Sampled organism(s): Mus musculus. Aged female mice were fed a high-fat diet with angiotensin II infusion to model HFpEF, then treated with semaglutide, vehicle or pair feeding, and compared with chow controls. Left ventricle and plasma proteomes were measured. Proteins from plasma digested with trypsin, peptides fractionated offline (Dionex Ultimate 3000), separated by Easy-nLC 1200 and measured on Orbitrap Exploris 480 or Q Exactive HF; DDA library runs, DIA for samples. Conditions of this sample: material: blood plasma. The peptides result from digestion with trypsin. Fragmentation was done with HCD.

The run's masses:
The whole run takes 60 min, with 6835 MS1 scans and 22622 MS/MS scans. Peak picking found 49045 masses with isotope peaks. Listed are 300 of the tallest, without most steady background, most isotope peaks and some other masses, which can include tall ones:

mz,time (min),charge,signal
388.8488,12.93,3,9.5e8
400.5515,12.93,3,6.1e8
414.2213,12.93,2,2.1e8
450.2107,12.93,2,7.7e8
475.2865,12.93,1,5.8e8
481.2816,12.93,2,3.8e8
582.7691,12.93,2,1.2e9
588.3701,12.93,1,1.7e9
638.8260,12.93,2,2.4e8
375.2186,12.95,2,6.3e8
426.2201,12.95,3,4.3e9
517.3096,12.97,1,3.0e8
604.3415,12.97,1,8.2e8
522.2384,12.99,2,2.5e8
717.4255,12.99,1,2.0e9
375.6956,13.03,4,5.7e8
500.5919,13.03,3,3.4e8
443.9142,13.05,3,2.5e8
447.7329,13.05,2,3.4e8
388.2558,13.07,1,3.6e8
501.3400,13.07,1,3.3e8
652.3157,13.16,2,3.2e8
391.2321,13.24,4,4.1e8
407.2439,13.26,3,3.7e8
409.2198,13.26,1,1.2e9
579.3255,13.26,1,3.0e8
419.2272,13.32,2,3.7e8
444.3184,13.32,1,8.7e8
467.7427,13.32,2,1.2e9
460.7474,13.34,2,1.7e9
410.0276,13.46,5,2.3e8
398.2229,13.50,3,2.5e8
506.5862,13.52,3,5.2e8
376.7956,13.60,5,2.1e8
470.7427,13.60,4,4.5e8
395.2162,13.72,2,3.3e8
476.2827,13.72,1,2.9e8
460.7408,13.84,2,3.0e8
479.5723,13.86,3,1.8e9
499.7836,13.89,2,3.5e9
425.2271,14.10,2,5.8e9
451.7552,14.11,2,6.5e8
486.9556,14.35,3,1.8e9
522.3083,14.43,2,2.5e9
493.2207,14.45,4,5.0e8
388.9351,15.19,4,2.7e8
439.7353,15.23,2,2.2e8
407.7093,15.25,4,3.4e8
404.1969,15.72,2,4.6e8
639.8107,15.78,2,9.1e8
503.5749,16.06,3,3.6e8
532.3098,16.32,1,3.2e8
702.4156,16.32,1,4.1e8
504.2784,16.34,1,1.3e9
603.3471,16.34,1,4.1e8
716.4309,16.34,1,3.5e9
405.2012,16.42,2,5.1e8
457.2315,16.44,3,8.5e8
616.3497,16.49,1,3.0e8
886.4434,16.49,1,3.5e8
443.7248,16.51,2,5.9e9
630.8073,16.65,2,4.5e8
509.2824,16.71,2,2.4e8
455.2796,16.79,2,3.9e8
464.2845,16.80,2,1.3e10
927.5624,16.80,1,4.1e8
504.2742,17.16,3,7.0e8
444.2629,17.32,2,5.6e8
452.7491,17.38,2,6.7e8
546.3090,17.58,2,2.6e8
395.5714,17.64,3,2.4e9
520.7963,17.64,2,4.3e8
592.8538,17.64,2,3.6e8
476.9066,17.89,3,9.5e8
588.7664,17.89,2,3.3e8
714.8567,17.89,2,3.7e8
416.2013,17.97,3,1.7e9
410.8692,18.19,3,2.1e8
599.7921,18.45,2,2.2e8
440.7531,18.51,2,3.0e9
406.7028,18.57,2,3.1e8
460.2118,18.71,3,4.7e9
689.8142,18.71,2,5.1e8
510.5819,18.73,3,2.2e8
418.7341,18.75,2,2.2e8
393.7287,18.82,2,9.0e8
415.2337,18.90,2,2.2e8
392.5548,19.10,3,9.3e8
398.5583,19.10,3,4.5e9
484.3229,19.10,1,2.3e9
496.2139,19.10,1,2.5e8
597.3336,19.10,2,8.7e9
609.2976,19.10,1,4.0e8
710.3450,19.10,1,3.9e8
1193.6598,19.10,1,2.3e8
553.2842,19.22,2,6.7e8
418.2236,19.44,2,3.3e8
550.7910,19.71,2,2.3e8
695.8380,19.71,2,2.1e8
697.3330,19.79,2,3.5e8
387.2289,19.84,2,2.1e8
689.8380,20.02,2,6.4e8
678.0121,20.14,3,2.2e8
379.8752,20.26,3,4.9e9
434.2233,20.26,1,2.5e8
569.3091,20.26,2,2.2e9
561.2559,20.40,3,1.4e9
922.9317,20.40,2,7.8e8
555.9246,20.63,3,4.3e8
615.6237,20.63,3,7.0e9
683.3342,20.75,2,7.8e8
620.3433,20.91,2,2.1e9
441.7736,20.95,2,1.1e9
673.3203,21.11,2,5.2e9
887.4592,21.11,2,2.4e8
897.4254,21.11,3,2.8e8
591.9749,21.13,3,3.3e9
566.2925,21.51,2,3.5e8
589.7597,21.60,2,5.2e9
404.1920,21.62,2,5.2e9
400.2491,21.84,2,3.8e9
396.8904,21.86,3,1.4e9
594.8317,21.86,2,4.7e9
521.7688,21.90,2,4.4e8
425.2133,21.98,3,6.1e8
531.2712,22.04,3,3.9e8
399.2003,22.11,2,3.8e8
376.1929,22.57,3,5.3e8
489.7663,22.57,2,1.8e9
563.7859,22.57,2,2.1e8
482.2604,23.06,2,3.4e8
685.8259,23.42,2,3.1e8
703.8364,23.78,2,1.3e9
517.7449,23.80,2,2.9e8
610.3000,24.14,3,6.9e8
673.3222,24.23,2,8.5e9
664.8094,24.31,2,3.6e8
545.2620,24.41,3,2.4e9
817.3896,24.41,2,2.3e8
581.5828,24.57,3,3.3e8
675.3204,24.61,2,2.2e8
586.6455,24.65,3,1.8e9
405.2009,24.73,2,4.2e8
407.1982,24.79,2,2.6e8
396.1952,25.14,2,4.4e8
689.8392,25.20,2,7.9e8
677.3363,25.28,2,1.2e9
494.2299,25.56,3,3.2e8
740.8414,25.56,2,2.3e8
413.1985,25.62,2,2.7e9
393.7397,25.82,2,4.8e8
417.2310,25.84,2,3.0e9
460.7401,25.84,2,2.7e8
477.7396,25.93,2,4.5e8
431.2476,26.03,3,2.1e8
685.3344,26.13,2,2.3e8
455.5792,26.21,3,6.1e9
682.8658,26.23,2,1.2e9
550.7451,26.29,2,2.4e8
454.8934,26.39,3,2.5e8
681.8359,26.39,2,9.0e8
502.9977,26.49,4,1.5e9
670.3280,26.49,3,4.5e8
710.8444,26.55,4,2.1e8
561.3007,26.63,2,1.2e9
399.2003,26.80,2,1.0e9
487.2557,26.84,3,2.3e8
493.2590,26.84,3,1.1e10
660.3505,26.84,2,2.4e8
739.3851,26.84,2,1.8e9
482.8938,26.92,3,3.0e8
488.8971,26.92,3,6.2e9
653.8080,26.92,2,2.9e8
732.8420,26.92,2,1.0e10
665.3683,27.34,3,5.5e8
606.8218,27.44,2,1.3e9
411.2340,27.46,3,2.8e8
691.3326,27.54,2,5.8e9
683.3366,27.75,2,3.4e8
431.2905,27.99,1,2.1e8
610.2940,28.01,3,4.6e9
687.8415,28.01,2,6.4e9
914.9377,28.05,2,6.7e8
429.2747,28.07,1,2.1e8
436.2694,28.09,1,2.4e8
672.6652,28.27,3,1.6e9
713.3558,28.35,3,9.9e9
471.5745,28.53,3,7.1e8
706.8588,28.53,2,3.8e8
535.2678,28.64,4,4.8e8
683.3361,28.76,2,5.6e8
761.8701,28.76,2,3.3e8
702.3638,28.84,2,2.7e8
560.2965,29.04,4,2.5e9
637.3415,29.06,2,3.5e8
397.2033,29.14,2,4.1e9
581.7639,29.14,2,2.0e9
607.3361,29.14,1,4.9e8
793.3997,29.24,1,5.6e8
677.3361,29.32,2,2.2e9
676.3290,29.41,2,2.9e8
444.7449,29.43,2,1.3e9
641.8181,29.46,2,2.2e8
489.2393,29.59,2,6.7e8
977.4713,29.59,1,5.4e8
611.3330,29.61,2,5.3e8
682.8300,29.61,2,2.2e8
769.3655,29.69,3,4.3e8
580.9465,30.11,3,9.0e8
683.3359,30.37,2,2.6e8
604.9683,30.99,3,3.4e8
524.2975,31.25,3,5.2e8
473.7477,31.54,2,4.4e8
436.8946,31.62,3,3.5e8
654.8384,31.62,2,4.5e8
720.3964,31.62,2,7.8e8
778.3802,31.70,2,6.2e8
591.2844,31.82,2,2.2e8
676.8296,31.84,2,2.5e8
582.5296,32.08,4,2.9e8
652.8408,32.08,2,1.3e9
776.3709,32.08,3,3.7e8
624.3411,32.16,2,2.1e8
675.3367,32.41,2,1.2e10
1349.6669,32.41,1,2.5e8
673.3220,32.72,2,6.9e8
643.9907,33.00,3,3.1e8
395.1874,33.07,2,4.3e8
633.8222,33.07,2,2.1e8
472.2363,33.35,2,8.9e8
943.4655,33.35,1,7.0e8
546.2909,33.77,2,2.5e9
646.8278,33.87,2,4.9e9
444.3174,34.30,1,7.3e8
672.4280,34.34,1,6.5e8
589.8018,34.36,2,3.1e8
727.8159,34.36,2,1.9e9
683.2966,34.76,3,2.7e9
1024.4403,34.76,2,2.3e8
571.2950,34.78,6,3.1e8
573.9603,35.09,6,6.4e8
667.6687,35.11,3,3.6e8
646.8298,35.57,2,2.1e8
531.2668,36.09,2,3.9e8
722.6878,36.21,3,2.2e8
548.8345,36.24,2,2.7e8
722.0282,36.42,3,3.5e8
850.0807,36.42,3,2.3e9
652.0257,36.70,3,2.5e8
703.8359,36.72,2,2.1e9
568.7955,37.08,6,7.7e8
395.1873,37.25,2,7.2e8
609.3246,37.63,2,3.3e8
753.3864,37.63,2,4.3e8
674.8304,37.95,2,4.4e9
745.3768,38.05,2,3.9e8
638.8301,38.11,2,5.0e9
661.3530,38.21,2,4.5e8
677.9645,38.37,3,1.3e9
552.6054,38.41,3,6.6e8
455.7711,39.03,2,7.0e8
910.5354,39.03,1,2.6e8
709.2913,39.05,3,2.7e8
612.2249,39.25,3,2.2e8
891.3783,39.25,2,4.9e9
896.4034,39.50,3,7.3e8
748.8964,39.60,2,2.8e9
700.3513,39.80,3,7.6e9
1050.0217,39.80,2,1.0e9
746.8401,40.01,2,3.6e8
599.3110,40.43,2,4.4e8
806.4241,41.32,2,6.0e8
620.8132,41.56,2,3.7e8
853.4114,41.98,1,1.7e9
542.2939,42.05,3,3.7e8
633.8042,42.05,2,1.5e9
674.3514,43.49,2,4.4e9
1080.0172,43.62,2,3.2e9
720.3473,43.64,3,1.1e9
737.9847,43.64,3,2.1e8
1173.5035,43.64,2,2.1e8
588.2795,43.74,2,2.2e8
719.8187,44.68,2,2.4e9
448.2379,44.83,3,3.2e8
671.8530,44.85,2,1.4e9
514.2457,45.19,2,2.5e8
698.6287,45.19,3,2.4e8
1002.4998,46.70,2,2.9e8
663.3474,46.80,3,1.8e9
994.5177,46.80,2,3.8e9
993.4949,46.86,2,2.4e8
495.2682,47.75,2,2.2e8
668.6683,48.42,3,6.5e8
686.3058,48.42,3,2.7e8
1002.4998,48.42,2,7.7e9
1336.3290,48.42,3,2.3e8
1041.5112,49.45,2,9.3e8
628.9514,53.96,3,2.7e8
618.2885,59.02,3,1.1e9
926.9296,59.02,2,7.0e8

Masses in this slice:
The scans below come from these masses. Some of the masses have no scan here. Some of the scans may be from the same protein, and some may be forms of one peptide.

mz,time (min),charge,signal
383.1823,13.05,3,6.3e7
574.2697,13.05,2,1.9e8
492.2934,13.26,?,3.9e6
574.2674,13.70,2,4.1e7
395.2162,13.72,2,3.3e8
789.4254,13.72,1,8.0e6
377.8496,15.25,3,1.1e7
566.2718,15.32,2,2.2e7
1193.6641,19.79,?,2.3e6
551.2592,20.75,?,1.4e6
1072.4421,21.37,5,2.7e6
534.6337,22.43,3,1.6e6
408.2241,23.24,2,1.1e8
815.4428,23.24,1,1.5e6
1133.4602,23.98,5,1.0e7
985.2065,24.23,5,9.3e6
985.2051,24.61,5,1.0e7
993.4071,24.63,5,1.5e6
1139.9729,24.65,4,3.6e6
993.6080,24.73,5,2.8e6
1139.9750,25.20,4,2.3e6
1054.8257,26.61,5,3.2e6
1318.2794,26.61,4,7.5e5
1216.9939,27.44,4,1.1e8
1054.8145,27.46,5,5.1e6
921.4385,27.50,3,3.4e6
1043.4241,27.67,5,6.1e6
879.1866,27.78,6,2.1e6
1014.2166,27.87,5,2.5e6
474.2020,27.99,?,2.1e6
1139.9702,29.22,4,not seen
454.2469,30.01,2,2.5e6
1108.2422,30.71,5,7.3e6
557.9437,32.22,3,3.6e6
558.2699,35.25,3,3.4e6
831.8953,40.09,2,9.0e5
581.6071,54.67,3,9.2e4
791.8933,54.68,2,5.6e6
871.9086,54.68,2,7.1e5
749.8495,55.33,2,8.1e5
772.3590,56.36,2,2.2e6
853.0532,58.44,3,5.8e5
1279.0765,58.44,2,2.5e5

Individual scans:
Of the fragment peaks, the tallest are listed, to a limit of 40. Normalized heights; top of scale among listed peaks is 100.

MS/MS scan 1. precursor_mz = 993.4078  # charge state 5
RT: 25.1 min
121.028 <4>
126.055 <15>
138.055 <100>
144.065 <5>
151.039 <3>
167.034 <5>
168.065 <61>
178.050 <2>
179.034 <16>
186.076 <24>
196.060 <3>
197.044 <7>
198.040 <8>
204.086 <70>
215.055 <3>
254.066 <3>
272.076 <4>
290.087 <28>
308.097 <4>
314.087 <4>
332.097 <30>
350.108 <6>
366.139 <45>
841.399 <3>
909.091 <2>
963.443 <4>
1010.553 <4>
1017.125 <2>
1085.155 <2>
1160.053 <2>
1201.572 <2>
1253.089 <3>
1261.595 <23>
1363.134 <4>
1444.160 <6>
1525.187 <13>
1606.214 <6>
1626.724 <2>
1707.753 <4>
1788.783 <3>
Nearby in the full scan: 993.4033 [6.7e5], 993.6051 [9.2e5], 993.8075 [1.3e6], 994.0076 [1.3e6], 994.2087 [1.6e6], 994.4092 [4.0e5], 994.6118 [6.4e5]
Peptide candidates: not identified

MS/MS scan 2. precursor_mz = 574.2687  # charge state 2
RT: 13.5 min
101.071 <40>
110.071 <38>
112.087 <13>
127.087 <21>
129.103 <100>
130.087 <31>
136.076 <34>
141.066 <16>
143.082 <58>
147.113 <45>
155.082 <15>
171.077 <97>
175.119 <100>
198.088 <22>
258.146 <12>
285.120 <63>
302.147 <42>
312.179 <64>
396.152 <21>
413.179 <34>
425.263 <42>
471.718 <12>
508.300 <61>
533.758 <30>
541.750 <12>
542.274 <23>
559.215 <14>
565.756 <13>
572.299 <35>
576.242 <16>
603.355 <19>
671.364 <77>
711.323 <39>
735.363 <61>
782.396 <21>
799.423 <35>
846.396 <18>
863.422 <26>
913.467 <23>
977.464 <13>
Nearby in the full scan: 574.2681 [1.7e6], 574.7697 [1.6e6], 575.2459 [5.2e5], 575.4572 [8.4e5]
Peptide candidates:
1. (+26.02)-SGNQYM(+15.99)LHR	85%
Ions assigned:
mz,ion
101.071,Q immonium
110.071,H immonium
112.087,R-NH3 immonium
136.076,Y immonium
143.082,a(2)
171.077,b(2)
175.119,y(1)
285.120,b(3)
312.179,y(2)
396.152,b(4)-NH3
413.179,b(4)
425.263,y(3)
508.300,y(4)-CH4SO
542.274,p-CH4SO(2+)
559.215,b(5)-NH3
565.756,p-NH3(2+)
572.299,y(4)
576.242,b(5)
671.364,y(5)-CH4SO
735.363,y(5)
799.423,y(6)-CH4SO
846.396,y(6)-NH3
863.422,y(6)
913.467,y(7)-CH4SO
977.464,y(7)

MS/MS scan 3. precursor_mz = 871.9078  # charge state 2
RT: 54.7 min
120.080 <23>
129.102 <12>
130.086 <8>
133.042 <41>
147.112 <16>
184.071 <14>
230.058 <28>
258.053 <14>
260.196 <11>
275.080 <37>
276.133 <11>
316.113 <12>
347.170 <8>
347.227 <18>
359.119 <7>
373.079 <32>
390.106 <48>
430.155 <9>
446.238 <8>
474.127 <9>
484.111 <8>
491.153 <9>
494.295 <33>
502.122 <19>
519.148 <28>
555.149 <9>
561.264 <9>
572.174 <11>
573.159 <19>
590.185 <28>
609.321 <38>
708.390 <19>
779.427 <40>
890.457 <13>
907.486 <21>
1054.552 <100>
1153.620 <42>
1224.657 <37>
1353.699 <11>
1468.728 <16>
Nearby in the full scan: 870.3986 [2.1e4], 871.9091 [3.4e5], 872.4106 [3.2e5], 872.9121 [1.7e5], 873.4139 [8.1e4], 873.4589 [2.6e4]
Peptide candidates:
1. C(+57.02)NDEAVFQAVDFSLK	99%
Ions assigned:
mz,ion
120.080,F immonium
129.102,y(1)-H2O
130.086,y(1)-NH3
133.042,a(1)
147.112,y(1)
258.053,b(2)-NH3
260.196,y(2)
275.080,b(2)
276.133,FQ internal
316.113,DEA internal
347.170,FQA internal
347.227,y(3)
359.119,NDE internal
373.079,b(3)-NH3
390.106,b(3)
430.155,NDEA internal
446.238,AVFQ internal
491.153,a(4)
494.295,y(4)
502.122,b(4)-NH3
519.148,b(4)
572.174,b(5)-H2O
573.159,b(5)-NH3
590.185,b(5)
609.321,y(5)
708.390,y(6)
779.427,y(7)
890.457,y(8)-NH3
907.486,y(8)
1054.552,y(9)
1153.620,y(10)
1224.657,y(11)
1353.699,y(12)
1468.728,y(13)

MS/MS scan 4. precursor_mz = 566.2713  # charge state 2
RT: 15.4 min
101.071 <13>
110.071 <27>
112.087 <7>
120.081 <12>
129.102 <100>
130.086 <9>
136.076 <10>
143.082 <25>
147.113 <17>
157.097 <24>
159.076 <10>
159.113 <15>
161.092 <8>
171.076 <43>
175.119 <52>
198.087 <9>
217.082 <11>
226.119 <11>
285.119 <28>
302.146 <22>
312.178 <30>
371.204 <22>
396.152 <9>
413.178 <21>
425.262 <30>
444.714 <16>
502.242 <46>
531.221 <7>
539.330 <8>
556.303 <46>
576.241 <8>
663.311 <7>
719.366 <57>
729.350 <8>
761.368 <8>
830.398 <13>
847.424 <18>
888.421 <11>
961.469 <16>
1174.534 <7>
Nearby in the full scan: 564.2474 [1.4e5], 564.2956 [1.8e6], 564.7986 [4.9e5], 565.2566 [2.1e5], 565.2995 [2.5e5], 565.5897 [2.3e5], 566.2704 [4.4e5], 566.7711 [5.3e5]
Against scan 2, this peptide measures about 15.99 Da lighter. The peaks in common include scan 2's b(2), b(3), b(4), b(5), y(1), y(2) and y(3). Moved by the same mass: scan 2's y(4) to 556.303, y(5) to 719.366, y(6) to 847.424, y(7) to 961.469.
Peptide candidates:
1. (+26.02)-SGNQYMLHR	85%
Ions assigned:
mz,ion
101.071,Q immonium
110.071,H immonium
112.087,R-NH3 immonium
136.076,Y immonium
143.082,a(2)
171.076,b(2)
175.119,y(1)
285.119,b(3)
312.178,y(2)
396.152,b(4)-NH3
413.178,b(4)
425.262,y(3)
556.303,y(4)
576.241,b(5)
719.366,y(5)
830.398,y(6)-NH3
847.424,y(6)
961.469,y(7)

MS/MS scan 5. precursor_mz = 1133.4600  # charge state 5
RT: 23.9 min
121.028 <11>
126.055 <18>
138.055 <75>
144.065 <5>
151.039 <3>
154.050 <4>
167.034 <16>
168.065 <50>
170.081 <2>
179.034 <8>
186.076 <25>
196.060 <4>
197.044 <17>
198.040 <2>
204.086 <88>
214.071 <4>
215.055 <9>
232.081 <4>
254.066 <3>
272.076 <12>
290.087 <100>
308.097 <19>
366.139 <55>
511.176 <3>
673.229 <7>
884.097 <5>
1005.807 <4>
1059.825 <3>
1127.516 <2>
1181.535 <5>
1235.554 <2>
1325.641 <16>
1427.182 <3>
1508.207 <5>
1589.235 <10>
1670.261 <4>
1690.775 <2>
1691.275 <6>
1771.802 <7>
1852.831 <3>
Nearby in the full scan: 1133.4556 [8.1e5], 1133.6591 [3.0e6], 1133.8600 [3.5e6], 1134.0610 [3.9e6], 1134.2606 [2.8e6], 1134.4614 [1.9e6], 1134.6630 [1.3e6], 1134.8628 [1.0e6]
Peptide candidates: unassigned

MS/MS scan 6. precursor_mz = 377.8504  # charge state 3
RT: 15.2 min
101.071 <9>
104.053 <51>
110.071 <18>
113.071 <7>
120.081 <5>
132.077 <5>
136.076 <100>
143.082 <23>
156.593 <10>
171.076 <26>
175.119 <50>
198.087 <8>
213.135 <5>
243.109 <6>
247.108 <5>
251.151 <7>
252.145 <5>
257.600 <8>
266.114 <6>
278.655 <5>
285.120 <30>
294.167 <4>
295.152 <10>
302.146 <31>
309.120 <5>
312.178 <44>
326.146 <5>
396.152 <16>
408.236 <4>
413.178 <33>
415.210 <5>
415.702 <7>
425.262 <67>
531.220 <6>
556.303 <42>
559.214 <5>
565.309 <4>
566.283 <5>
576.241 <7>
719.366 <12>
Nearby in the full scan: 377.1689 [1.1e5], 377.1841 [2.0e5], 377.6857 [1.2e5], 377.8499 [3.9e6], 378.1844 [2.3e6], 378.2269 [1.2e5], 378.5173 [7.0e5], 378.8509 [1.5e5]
The same neutral mass as scan 4, in a different charge state and at about the same time. Shared peaks include that scan's b(3), b(4), b(5), y(1), y(2), y(3), y(4) and y(5).
Peptide candidates:
1. (+26.02)-SGNQYMLHR	90%
Ions assigned:
mz,ion
101.071,Q immonium
104.053,M immonium
110.071,H immonium
136.076,Y immonium
143.082,a(2)
156.593,y(2)(2+)
171.076,b(2)
175.119,y(1)
213.135,y(3)(2+)
243.109,NQ internal
251.151,LH internal
278.655,y(4)(2+)
285.120,b(3)
294.167,y(2)-H2O
295.152,y(2)-NH3
312.178,y(2)
396.152,b(4)-NH3
408.236,y(3)-NH3
413.178,b(4)
415.702,y(6)-NH3(2+)
425.262,y(3)
556.303,y(4)
559.214,b(5)-NH3
576.241,b(5)
719.366,y(5)

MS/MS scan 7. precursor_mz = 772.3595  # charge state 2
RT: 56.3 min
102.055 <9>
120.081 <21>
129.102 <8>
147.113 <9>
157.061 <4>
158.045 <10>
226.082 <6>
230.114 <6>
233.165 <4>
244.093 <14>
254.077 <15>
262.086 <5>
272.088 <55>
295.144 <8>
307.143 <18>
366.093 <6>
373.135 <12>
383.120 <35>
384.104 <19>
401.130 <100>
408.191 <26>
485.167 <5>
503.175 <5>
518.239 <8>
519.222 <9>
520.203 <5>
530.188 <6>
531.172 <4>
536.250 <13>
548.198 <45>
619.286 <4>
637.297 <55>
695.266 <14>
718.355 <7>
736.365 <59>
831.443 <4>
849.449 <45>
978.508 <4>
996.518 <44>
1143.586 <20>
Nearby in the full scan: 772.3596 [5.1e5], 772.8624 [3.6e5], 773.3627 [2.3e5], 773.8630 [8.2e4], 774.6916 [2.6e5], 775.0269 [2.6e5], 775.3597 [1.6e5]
Peptide candidates:
1. (+27.99)-ENEFFIVTQTC(+57.02)K	90%
Ions assigned:
mz,ion
102.055,E immonium
120.081,F immonium
129.102,y(1)-H2O
147.113,y(1)
158.045,b(1)
230.114,TQ internal
244.093,a(2)
254.077,b(2)-H2O
262.086,TC(+57.02) internal
272.088,b(2)
295.144,FF internal
307.143,y(2)
373.135,a(3)
383.120,b(3)-H2O
384.104,b(3)-NH3
401.130,b(3)
408.191,y(3)
518.239,y(4)-H2O
519.222,y(4)-NH3
520.203,a(4)
530.188,b(4)-H2O
531.172,b(4)-NH3
536.250,y(4)
548.198,b(4)
619.286,y(5)-H2O
637.297,y(5)
695.266,b(5)
718.355,y(6)-H2O
736.365,y(6)
831.443,y(7)-H2O
849.449,y(7)
978.508,y(8)-H2O
996.518,y(8)
1143.586,y(9)

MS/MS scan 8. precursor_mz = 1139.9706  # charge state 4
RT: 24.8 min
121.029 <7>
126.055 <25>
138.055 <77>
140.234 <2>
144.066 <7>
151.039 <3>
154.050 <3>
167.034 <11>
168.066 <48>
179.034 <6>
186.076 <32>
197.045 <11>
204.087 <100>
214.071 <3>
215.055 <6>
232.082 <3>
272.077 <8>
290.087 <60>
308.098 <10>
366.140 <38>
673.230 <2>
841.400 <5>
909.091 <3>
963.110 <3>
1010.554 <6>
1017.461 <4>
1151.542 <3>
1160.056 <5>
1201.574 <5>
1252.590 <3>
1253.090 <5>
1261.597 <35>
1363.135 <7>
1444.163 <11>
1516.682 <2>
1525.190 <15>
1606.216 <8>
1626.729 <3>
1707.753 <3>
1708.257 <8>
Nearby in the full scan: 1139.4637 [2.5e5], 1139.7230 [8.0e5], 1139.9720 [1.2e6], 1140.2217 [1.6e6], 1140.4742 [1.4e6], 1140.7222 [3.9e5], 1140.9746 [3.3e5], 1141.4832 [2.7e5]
Peptide candidates: not identified

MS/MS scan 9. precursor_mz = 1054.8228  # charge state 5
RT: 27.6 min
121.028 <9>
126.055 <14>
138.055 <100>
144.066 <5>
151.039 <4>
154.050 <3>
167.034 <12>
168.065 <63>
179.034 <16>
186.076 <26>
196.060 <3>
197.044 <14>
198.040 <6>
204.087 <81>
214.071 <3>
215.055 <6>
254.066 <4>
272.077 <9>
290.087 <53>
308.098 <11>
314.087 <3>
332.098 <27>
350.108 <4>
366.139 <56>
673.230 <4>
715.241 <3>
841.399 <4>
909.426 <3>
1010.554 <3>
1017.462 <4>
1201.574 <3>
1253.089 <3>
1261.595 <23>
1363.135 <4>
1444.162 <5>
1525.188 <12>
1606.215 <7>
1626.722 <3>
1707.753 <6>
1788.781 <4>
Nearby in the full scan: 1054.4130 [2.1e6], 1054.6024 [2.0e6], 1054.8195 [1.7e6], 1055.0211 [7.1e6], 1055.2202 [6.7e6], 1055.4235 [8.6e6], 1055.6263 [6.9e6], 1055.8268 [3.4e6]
Peptide candidates: no peptide assigned

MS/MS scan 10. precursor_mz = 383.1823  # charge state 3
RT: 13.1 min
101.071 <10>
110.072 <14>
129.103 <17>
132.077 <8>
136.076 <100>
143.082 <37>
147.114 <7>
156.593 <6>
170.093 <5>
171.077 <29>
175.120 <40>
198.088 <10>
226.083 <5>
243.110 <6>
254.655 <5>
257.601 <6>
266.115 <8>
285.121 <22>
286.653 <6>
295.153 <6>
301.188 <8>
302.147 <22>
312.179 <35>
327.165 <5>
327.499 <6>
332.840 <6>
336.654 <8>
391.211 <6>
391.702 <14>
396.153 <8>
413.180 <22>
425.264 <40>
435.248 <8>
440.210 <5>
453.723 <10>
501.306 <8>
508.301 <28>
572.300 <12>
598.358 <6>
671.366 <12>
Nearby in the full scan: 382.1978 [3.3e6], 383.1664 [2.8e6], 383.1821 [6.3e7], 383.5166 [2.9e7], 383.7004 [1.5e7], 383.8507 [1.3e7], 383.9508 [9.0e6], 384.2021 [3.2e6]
The same neutral mass as scan 2, at another charge and at about the same time. Shared peaks include that scan's b(2), b(3), b(4), y(1), y(2), y(3) and y(4).
Peptide candidates:
1. (+26.02)-SGNQYM(+15.99)LHR	90%
Ions assigned:
mz,ion
101.071,Q immonium
110.072,H immonium
136.076,Y immonium
143.082,a(2)
156.593,y(2)(2+)
171.077,b(2)
175.120,y(1)
243.110,NQ internal
254.655,y(4)-CH4SO(2+)
285.121,b(3)
286.653,y(4)(2+)
295.153,y(2)-NH3
312.179,y(2)
396.153,b(4)-NH3
413.180,b(4)
425.264,y(3)
508.301,y(4)-CH4SO
572.300,y(4)
671.366,y(5)-CH4SO

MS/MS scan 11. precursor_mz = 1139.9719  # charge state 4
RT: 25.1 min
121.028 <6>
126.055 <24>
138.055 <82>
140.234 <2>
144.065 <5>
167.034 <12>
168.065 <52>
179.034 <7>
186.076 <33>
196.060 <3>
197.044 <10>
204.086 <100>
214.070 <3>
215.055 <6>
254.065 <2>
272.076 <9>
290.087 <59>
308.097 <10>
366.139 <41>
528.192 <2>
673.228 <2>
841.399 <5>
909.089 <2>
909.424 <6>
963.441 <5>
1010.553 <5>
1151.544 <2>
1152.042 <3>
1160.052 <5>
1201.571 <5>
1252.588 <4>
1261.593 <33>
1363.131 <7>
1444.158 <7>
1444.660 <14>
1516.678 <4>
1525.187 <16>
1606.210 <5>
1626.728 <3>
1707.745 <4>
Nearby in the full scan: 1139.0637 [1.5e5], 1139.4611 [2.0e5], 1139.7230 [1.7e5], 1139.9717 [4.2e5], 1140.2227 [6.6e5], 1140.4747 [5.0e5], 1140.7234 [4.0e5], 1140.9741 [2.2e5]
Peptide candidates: no reliable match

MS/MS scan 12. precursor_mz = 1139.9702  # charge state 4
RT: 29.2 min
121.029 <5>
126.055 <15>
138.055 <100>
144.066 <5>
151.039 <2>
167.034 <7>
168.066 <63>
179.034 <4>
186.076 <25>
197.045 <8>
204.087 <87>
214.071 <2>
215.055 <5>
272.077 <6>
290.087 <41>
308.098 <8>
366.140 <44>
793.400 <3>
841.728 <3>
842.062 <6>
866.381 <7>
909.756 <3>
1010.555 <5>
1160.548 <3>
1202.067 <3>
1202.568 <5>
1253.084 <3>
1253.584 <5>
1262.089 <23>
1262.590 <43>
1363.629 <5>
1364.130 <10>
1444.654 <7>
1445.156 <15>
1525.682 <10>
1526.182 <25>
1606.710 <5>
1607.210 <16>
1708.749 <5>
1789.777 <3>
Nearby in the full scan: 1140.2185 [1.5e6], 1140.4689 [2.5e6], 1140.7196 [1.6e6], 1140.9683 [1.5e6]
Peptide candidates: no reliable match

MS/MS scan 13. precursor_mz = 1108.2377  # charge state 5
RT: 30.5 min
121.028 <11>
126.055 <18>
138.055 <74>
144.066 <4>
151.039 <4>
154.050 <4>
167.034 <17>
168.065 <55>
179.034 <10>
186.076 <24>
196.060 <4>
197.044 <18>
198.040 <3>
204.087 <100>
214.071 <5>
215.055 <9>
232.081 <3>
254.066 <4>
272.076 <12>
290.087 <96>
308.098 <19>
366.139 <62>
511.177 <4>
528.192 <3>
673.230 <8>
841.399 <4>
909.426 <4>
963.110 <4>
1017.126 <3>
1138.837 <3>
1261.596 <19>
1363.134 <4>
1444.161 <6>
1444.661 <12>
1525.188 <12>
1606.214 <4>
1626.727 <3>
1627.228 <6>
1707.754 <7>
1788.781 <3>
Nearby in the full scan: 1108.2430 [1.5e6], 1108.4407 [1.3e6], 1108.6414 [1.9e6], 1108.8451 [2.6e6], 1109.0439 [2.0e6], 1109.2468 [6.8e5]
Peptide candidates: unassigned

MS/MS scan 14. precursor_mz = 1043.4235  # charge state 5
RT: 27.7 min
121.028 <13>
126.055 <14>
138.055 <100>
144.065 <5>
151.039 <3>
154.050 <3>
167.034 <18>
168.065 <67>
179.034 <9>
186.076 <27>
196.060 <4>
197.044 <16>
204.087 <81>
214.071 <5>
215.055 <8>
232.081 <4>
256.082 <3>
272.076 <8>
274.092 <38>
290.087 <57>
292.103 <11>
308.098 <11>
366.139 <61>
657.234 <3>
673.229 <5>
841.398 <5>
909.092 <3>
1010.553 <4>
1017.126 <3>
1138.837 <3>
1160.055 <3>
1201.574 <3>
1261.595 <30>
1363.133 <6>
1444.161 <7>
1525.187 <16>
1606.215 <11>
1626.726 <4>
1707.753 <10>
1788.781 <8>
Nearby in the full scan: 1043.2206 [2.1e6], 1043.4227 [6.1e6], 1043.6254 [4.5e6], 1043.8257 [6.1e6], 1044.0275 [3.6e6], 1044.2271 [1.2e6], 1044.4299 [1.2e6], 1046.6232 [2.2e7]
Peptide candidates: no reliable match

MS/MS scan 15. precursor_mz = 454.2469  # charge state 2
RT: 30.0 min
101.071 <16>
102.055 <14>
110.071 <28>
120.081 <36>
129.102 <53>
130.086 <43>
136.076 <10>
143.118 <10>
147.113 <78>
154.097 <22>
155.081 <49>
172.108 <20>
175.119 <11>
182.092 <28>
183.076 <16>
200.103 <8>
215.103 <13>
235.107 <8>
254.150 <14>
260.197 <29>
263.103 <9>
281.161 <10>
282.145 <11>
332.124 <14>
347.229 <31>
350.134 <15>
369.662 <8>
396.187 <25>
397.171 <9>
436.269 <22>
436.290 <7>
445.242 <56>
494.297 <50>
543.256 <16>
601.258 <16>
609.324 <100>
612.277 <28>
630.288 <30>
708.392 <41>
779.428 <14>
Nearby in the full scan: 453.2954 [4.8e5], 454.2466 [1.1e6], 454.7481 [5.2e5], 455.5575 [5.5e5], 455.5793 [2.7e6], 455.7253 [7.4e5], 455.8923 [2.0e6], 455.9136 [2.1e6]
Against scan 3, this peptide measures about 835.32 Da lighter. Recurring here: scan 3's y(1), y(2), y(3), y(4), y(5), y(6) and y(7).
Peptide candidates:
1. QAVDFSLK	99%
Ions assigned:
mz,ion
101.071,a(1)
120.081,F immonium
129.102,y(1)-H2O
130.086,y(1)-NH3
147.113,y(1)
172.108,a(2)
182.092,b(2)-H2O
183.076,b(2)-NH3
200.103,b(2)
215.103,VD internal
235.107,FS internal
260.197,y(2)
263.103,DF internal
281.161,b(3)-H2O
282.145,b(3)-NH3
332.124,DFS-H2O internal
347.229,y(3)
350.134,DFS internal
396.187,b(4)-H2O
397.171,b(4)-NH3
445.242,p-H2O(2+)
494.297,y(4)
543.256,b(5)-H2O
609.324,y(5)
630.288,b(6)-H2O
708.392,y(6)
779.428,y(7)

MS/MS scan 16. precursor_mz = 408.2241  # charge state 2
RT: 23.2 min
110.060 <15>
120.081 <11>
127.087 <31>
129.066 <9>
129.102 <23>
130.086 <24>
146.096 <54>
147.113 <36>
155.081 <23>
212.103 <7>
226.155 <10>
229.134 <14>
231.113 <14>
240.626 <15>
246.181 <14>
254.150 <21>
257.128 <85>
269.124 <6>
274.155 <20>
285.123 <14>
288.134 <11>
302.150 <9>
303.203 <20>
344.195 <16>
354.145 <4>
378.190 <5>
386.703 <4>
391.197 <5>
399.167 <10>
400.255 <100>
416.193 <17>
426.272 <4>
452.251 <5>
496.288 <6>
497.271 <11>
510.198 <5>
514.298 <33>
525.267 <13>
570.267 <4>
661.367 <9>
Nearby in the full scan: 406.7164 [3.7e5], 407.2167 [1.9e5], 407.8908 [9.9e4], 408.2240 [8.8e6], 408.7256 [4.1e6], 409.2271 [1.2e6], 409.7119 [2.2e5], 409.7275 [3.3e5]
Peptide candidates:
1. (+26.02)-QFNPGVK	90%
Ions assigned:
mz,ion
120.081,F immonium
127.087,a(1)
129.102,y(1)-H2O
130.086,y(1)-NH3
147.113,y(1)
155.081,b(1)
212.103,NP internal
246.181,y(2)
254.150,PGV internal
269.124,NPG internal
274.155,a(2)
285.123,b(2)-NH3
302.150,b(2)
303.203,y(3)
399.167,b(3)-NH3
400.255,y(4)
416.193,b(3)
497.271,y(5)-NH3
514.298,y(5)
570.267,b(5)
661.367,y(6)

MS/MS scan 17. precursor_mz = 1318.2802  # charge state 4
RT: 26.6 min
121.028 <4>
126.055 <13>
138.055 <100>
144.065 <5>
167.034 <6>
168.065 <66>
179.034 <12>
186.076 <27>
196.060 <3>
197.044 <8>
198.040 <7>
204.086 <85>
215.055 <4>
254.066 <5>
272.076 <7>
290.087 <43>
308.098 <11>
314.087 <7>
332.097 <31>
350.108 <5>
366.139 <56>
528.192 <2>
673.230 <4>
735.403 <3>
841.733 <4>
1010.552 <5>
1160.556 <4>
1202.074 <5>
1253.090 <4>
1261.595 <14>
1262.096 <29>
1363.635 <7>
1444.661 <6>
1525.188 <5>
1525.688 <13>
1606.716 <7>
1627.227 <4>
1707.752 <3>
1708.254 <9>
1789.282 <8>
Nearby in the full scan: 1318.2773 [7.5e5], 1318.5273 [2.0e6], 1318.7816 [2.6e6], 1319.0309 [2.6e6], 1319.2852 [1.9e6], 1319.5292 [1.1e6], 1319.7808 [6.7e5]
Peptide candidates: unidentified

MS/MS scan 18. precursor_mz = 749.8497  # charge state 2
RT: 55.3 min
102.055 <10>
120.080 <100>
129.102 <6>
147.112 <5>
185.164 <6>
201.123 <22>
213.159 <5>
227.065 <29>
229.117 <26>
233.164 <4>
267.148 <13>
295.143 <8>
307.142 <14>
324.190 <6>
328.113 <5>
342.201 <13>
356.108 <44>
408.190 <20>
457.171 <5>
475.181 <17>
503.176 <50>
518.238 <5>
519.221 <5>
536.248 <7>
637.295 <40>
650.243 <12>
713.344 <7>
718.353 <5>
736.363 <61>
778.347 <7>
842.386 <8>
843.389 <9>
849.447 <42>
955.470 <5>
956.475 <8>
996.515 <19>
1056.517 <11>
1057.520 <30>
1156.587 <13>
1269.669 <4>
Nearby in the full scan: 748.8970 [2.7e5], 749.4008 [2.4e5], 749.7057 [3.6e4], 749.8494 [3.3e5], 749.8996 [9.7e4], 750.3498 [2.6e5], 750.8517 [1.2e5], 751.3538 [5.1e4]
Relative to scan 7, this peptide measures about 45.02 Da lighter. Shared peaks include scan 7's y(1), y(2), y(3), y(4), y(5), y(6), y(7) and y(8). Moved by the same mass: that scan's b(2) to 227.065, b(3) to 356.108, b(4) to 503.176, b(5) to 650.243.
Peptide candidates:
1. EN(-17.03)EFFIVTQTC(+57.02)K	70%
Ions assigned:
mz,ion
102.055,a(1)
120.080,F immonium
129.102,y(1)-H2O
147.112,y(1)
185.164,IV-CO internal
201.123,VT internal
213.159,IV internal
227.065,b(2)
267.148,FF-CO internal
295.143,FF internal
307.142,y(2)
328.113,a(3)
356.108,b(3)
408.190,y(3)
475.181,a(4)
503.176,b(4)
518.238,y(4)-H2O
519.221,y(4)-NH3
536.248,y(4)
637.295,y(5)
650.243,b(5)
718.353,y(6)-H2O
736.363,y(6)
849.447,y(7)
996.515,y(8)

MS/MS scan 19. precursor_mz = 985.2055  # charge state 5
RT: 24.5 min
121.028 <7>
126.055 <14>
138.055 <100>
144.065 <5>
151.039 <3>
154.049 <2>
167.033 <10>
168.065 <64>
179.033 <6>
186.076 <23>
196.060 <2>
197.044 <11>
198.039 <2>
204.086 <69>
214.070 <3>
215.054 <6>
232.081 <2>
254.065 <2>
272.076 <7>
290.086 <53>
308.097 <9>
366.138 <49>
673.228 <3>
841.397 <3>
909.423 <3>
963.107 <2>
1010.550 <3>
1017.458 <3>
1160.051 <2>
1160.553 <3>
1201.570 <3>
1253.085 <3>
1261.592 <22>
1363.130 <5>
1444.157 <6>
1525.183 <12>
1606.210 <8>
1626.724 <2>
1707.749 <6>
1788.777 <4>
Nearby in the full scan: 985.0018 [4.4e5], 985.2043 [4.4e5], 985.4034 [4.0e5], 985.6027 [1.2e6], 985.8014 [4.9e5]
Peptide candidates: unknown

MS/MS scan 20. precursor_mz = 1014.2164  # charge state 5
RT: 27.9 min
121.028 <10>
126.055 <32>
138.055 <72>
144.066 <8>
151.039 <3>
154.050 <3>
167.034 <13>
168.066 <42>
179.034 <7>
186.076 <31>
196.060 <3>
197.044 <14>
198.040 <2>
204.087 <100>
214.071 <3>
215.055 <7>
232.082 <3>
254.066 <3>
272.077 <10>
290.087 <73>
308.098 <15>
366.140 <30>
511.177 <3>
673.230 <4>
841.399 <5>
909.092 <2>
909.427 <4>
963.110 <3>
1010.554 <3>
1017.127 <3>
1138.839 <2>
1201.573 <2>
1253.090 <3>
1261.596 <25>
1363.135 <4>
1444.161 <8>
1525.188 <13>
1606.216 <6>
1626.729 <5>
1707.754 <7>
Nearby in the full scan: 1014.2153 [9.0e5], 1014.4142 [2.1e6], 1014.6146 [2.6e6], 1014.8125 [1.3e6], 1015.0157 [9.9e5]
Peptide candidates: unknown

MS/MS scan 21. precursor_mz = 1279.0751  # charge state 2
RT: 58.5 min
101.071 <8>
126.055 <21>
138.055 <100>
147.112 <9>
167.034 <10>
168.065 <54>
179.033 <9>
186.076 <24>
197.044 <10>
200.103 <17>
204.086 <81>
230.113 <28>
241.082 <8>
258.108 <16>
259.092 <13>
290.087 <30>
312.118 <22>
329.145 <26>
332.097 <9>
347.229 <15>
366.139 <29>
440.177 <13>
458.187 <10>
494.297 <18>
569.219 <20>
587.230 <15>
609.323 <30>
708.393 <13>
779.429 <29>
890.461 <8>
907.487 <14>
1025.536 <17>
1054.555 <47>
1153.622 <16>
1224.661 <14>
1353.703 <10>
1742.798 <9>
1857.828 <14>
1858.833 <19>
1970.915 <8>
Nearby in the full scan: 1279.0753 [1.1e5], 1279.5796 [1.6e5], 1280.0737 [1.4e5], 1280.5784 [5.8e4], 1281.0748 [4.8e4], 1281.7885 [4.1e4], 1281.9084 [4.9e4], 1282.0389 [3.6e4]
Relative to scan 3, this peptide measures about 814.33 Da heavier. The peaks in common include scan 3's y(5), y(6), y(7), y(8), y(9), y(10), y(11) and y(12).
Peptide candidates:
1. EEAQEIDC(+57.02)NDEAVFQAVDFSLK	99%
Ions assigned:
mz,ion
101.071,Q immonium
147.112,y(1)
200.103,AQ internal
230.113,QE-CO internal
241.082,b(2)-H2O
258.108,QE internal
259.092,b(2)
312.118,b(3)-H2O
329.145,EAQ internal
347.229,y(3)
440.177,b(4)-H2O
458.187,b(4)
494.297,y(4)
569.219,b(5)-H2O
587.230,b(5)
609.323,y(5)
708.393,y(6)
779.429,y(7)
890.461,y(8)-NH3
907.487,y(8)
1054.555,y(9)
1153.622,y(10)
1224.661,y(11)
1353.703,y(12)
1742.798,y(15)
1857.828,y(16)
1858.833,y(16) M+1
1970.915,y(17)

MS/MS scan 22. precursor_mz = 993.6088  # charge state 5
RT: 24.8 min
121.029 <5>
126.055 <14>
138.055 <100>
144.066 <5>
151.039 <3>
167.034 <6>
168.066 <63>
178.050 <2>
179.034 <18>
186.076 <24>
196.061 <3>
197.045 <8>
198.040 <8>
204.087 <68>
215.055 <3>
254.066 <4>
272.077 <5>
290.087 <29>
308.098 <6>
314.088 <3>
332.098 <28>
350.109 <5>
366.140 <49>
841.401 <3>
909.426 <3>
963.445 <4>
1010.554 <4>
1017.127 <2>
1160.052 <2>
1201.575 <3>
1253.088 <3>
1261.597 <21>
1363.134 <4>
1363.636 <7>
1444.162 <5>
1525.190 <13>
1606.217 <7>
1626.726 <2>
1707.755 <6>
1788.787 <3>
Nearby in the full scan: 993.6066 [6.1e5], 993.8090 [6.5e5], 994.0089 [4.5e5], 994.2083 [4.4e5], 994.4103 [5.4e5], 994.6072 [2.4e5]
Peptide candidates: unknown

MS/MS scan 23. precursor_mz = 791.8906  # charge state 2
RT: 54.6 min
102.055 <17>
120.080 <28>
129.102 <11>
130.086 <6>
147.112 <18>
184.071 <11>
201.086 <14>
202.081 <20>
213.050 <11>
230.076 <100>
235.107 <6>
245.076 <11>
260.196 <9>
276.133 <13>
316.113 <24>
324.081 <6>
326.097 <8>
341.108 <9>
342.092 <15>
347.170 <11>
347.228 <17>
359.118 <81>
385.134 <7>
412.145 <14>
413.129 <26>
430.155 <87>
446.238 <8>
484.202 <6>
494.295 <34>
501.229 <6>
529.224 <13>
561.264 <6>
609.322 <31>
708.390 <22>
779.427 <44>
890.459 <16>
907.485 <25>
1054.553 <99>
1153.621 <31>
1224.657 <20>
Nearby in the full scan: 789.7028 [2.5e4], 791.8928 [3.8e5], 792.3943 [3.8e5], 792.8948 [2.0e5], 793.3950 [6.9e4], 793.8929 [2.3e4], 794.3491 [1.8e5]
Against scan 3, the neutral mass is about 160.03 Da lighter. The two peak together, so the shorter may have broken off the longer in the ion source. The peaks in common include scan 3's y(4), y(5), y(6), y(7), y(8), y(9), y(10) and y(11). Shifted by that mass: that scan's b(3) to 230.076 (b(2) here), b(4) to 359.118 (b(3) here), b(5) to 430.155 (b(4) here).
Peptide candidates:
1. NDEAVFQAVDFSLK	99%
Ions assigned:
mz,ion
102.055,E immonium
120.080,F immonium
129.102,y(1)-H2O
130.086,y(1)-NH3
147.112,y(1)
201.086,EA internal
202.081,a(2)
213.050,b(2)-NH3
230.076,b(2)
235.107,FS internal
245.076,DE internal
260.196,y(2)
276.133,FQ internal
316.113,DEA internal
341.108,b(3)-H2O
342.092,b(3)-NH3
347.170,FQA internal
347.228,y(3)
359.118,b(3)
412.145,b(4)-H2O
413.129,b(4)-NH3
430.155,b(4)
446.238,AVFQ internal
494.295,y(4)
501.229,a(5)
529.224,b(5)
609.322,y(5)
708.390,y(6)
779.427,y(7)
890.459,y(8)-NH3
907.485,y(8)
1054.553,y(9)
1153.621,y(10)
1224.657,y(11)

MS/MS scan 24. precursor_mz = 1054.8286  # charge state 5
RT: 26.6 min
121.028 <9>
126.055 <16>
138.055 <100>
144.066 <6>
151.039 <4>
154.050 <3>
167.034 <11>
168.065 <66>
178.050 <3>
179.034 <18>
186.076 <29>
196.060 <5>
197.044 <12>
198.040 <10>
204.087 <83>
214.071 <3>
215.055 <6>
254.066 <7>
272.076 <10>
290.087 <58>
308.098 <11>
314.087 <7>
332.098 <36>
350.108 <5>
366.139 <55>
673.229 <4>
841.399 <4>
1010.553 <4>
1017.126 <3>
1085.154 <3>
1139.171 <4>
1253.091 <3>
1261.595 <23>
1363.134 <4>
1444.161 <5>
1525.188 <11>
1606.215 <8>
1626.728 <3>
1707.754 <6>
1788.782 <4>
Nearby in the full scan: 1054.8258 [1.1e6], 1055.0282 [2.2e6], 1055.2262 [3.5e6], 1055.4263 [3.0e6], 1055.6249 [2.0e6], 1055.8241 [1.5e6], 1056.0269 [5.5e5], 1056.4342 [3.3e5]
Peptide candidates: unassigned

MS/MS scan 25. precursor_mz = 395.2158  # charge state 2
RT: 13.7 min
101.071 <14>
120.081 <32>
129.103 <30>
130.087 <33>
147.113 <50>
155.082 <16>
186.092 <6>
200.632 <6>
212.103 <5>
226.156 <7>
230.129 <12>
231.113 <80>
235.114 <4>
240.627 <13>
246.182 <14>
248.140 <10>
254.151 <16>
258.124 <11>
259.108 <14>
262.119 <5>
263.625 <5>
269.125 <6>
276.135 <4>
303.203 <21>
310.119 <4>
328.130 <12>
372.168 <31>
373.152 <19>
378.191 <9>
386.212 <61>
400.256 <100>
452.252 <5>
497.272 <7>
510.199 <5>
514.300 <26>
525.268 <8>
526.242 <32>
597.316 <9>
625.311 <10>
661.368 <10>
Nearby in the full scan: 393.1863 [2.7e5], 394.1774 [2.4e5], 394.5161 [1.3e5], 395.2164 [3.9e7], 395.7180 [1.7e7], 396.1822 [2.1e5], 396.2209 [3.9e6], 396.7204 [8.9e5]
Compared with scan 16, the neutral mass is about 26.02 Da lighter. Recurring here: scan 16's y(1), y(2), y(3), y(4), y(5) and y(6). Shifted by that mass: that scan's b(2) to 276.135.
Peptide candidates:
1. QFNPGVK	99%
Ions assigned:
mz,ion
101.071,a(1)
120.081,F immonium
129.103,y(1)-H2O
130.087,y(1)-NH3
147.113,y(1)
155.082,PG internal
200.632,y(4)(2+)
212.103,NP internal
246.182,y(2)
248.140,a(2)
254.151,PGV internal
258.124,b(2)-H2O
259.108,b(2)-NH3
262.119,FN internal
269.125,NPG internal
276.135,b(2)
303.203,y(3)
372.168,b(3)-H2O
373.152,b(3)-NH3
386.212,p-H2O(2+)
400.256,y(4)
497.272,y(5)-NH3
514.300,y(5)
526.242,b(5)-H2O
625.311,b(6)-H2O
661.368,y(6)

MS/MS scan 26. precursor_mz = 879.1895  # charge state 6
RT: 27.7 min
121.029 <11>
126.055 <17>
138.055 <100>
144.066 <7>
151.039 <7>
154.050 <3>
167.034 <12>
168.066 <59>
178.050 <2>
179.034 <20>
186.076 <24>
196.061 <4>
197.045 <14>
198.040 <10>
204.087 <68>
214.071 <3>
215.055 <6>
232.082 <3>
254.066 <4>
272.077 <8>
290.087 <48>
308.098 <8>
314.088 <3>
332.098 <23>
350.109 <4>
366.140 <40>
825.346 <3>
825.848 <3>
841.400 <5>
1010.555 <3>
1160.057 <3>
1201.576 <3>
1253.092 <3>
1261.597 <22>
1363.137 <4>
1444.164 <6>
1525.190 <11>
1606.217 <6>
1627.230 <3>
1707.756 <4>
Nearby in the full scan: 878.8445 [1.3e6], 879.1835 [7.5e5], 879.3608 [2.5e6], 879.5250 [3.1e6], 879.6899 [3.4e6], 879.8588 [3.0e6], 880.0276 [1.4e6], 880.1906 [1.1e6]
Peptide candidates: no peptide assigned

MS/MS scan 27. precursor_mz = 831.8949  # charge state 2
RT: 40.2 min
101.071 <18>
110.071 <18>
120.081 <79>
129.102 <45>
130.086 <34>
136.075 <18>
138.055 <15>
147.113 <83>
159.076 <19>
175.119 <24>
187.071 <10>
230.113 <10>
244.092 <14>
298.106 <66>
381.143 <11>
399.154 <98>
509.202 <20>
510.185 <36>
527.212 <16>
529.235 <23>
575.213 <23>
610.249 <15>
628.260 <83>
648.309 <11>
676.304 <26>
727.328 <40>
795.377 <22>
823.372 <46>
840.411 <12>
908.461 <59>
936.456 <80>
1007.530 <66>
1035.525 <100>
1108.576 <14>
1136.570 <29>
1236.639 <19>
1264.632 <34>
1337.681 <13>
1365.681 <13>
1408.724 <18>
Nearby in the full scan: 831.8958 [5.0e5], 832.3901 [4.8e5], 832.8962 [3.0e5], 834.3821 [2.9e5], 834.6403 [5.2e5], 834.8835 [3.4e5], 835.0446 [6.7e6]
Peptide candidates:
1. RENEFFIVTQTC(+47.98)K	90%
Ions assigned:
mz,ion
101.071,Q immonium
120.081,F immonium
129.102,y(1)-H2O
130.086,y(1)-NH3
147.113,y(1)
230.113,TQ internal
244.092,EN internal
298.106,y(2)
381.143,y(3)-H2O
399.154,y(3)
509.202,y(4)-H2O
510.185,y(4)-NH3
527.212,y(4)
529.235,b(4)
610.249,y(5)-H2O
628.260,y(5)
648.309,a(5)
676.304,b(5)
727.328,y(6)
795.377,a(6)
823.372,b(6)
840.411,y(7)
908.461,a(7)
936.456,b(7)
1007.530,a(8)
1035.525,b(8)
1108.576,a(9)
1136.570,b(9)
1236.639,a(10)
1264.632,b(10)
1337.681,a(11)
1365.681,b(11)

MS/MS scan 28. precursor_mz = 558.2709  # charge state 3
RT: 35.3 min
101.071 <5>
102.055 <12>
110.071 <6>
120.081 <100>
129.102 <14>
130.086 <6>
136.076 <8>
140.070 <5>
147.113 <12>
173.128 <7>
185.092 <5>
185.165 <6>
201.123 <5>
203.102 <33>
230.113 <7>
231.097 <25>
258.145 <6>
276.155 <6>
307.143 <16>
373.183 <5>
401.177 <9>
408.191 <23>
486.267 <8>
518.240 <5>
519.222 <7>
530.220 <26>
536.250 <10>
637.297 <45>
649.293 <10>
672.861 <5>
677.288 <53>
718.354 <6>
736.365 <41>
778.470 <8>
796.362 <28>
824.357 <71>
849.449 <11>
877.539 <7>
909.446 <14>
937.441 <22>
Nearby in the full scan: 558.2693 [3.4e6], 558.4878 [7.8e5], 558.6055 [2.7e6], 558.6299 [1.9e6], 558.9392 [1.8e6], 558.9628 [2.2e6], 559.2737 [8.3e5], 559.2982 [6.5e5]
Against scan 7, this peptide measures about 129.09 Da heavier. Recurring here: that scan's y(1), y(2), y(3), y(4), y(5), y(6) and y(7). Shifted by that mass: scan 7's b(2) to 401.177 (b(3) here), b(3) to 530.220 (b(4) here), b(4) to 677.288 (b(5) here), b(5) to 824.357 (b(6) here).
Peptide candidates:
1. REN(+0.98)EFFIVTQTC(+57.02)K	98%
Ions assigned:
mz,ion
101.071,Q immonium
102.055,E immonium
120.081,F immonium
129.102,y(1)-H2O
130.086,y(1)-NH3
147.113,y(1)
173.128,VT-CO internal
201.123,VT internal
230.113,TQ internal
307.143,y(2)
373.183,a(3)
401.177,b(3)
408.191,y(3)
518.240,y(4)-H2O
519.222,y(4)-NH3
530.220,b(4)
536.250,y(4)
637.297,y(5)
649.293,a(5)
677.288,b(5)
718.354,y(6)-H2O
736.365,y(6)
796.362,a(6)
824.357,b(6)
849.449,y(7)
909.446,a(7)
937.441,b(7)

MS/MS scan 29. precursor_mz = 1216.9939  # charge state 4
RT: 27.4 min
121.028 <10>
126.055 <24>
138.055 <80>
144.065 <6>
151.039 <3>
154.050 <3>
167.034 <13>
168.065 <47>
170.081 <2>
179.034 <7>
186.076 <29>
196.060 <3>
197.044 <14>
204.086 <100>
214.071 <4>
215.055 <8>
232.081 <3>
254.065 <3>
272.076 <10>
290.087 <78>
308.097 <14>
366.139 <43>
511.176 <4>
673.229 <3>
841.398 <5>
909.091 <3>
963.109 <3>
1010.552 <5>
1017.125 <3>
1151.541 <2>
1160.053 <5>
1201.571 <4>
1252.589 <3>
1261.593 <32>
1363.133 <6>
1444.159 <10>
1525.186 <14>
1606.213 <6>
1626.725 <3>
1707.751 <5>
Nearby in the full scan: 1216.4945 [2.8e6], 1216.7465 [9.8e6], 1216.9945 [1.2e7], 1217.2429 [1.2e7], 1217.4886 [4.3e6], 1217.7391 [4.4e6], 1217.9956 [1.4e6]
Peptide candidates: no peptide assigned

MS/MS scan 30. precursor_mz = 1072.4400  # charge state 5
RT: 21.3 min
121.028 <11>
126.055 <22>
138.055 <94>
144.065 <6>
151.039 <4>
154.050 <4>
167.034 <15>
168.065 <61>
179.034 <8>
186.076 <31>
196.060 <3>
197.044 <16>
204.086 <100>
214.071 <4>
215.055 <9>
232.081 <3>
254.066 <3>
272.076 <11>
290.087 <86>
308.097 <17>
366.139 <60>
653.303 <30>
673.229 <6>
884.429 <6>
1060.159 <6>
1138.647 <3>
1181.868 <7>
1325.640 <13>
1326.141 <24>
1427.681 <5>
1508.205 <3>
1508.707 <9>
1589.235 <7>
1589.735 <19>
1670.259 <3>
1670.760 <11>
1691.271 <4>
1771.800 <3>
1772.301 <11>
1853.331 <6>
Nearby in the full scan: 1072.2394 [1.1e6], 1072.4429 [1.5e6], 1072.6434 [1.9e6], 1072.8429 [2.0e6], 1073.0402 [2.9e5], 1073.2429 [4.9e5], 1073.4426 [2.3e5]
Peptide candidates: no reliable match

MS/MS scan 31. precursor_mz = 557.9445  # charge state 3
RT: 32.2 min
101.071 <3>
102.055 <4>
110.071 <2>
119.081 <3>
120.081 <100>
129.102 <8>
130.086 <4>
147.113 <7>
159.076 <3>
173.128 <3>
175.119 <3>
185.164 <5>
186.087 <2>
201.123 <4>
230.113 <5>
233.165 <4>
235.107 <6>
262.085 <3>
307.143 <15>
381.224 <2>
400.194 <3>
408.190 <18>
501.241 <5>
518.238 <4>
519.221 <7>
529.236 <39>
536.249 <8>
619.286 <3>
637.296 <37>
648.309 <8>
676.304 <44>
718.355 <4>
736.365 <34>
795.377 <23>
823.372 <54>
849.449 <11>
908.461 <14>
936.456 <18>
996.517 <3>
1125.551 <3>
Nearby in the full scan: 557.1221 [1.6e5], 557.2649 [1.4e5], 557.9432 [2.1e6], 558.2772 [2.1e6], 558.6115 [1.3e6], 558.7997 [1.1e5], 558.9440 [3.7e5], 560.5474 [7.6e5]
Compared with scan 28, the neutral mass is about 0.98 Da lighter. The peaks in common include that scan's y(1), y(2), y(3), y(4), y(5), y(6) and y(7). Shifted by that mass: scan 28's b(3) to 400.194, b(4) to 529.236, b(5) to 676.304, b(6) to 823.372, b(7) to 936.456.
Peptide candidates:
1. RENEFFIVTQTC(+57.02)K	99%
Ions assigned:
mz,ion
101.071,Q immonium
102.055,E immonium
120.081,F immonium
129.102,y(1)-H2O
130.086,y(1)-NH3
147.113,y(1)
173.128,VT-CO internal
201.123,VT internal
230.113,TQ internal
262.085,TC(+57.02) internal
307.143,y(2)
400.194,b(3)
408.190,y(3)
501.241,a(4)
518.238,y(4)-H2O
519.221,y(4)-NH3
529.236,b(4)
536.249,y(4)
619.286,y(5)-H2O
637.296,y(5)
648.309,a(5)
676.304,b(5)
718.355,y(6)-H2O
736.365,y(6)
795.377,a(6)
823.372,b(6)
849.449,y(7)
908.461,a(7)
936.456,b(7)
996.517,y(8)

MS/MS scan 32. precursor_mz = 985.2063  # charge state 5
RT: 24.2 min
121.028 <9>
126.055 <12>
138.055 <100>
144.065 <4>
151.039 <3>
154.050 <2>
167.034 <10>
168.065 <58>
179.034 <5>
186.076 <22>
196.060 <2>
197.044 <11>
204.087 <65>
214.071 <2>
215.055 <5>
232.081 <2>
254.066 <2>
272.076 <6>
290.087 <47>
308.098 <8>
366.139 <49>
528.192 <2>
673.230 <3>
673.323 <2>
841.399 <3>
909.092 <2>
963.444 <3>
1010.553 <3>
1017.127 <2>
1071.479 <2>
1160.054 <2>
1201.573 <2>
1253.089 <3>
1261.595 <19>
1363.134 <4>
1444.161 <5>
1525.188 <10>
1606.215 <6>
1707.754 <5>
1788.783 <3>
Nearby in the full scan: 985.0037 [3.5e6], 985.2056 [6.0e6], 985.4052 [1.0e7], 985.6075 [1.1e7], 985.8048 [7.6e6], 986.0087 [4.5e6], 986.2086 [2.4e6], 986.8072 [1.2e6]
Peptide candidates: no confident match

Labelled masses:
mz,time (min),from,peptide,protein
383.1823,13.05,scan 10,(+26.02)-SGNQYM(+15.99)LHR,Kng1
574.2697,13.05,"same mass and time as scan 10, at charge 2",(+26.02)-SGNQYM(+15.99)LHR,Kng1
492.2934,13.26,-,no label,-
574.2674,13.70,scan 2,(+26.02)-SGNQYM(+15.99)LHR,Kng1
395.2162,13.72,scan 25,QFNPGVK,Kng1
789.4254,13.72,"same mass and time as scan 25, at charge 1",QFNPGVK,Kng1
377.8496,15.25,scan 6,(+26.02)-SGNQYMLHR,Kng1
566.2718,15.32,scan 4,(+26.02)-SGNQYMLHR,Kng1
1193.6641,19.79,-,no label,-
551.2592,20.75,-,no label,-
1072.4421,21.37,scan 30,no label,-
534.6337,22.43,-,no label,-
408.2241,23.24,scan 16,(+26.02)-QFNPGVK,Kng1
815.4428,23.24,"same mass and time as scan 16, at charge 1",(+26.02)-QFNPGVK,Kng1
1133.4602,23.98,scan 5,no label,-
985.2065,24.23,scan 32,no label,-
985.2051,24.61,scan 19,no label,-
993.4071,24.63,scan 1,no label,-
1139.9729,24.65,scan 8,no label,-
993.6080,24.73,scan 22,no label,-
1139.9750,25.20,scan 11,no label,-
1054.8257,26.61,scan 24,no label,-
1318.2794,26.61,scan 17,no label,-
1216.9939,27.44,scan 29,no label,-
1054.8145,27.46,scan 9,no label,-
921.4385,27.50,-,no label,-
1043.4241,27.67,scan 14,no label,-
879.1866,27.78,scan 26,no label,-
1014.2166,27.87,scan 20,no label,-
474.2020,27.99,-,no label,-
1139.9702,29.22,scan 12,no label,-
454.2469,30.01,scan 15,QAVDFSLK,Kng1
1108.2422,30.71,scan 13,no label,-
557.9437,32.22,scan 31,RENEFFIVTQTC(+57.02)K,Kng1
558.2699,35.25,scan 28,REN(+0.98)EFFIVTQTC(+57.02)K,Kng1
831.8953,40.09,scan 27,RENEFFIVTQTC(+47.98)K,Kng1
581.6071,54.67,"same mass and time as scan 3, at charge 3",C(+57.02)NDEAVFQAVDFSLK,Kng1
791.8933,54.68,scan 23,NDEAVFQAVDFSLK,Kng1
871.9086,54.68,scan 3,C(+57.02)NDEAVFQAVDFSLK,Kng1
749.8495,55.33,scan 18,EN(-17.03)EFFIVTQTC(+57.02)K (uncertain),"Kng1, if the peptide is right"
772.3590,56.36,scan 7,(+27.99)-ENEFFIVTQTC(+57.02)K,Kng1
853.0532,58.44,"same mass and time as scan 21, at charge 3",EEAQEIDC(+57.02)NDEAVFQAVDFSLK,Kng1
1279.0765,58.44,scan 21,EEAQEIDC(+57.02)NDEAVFQAVDFSLK,Kng1

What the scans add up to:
- Scans 2, 3, 4, 6, 7, 10, 15, 16, 21, 23, 25, 27, 28 and 31: 8 peptides of Kininogen-1 (Kng1, O08677). These scans cover residues 21-58 and 114-126 of its 661 residues. Scan 18 may belong here too.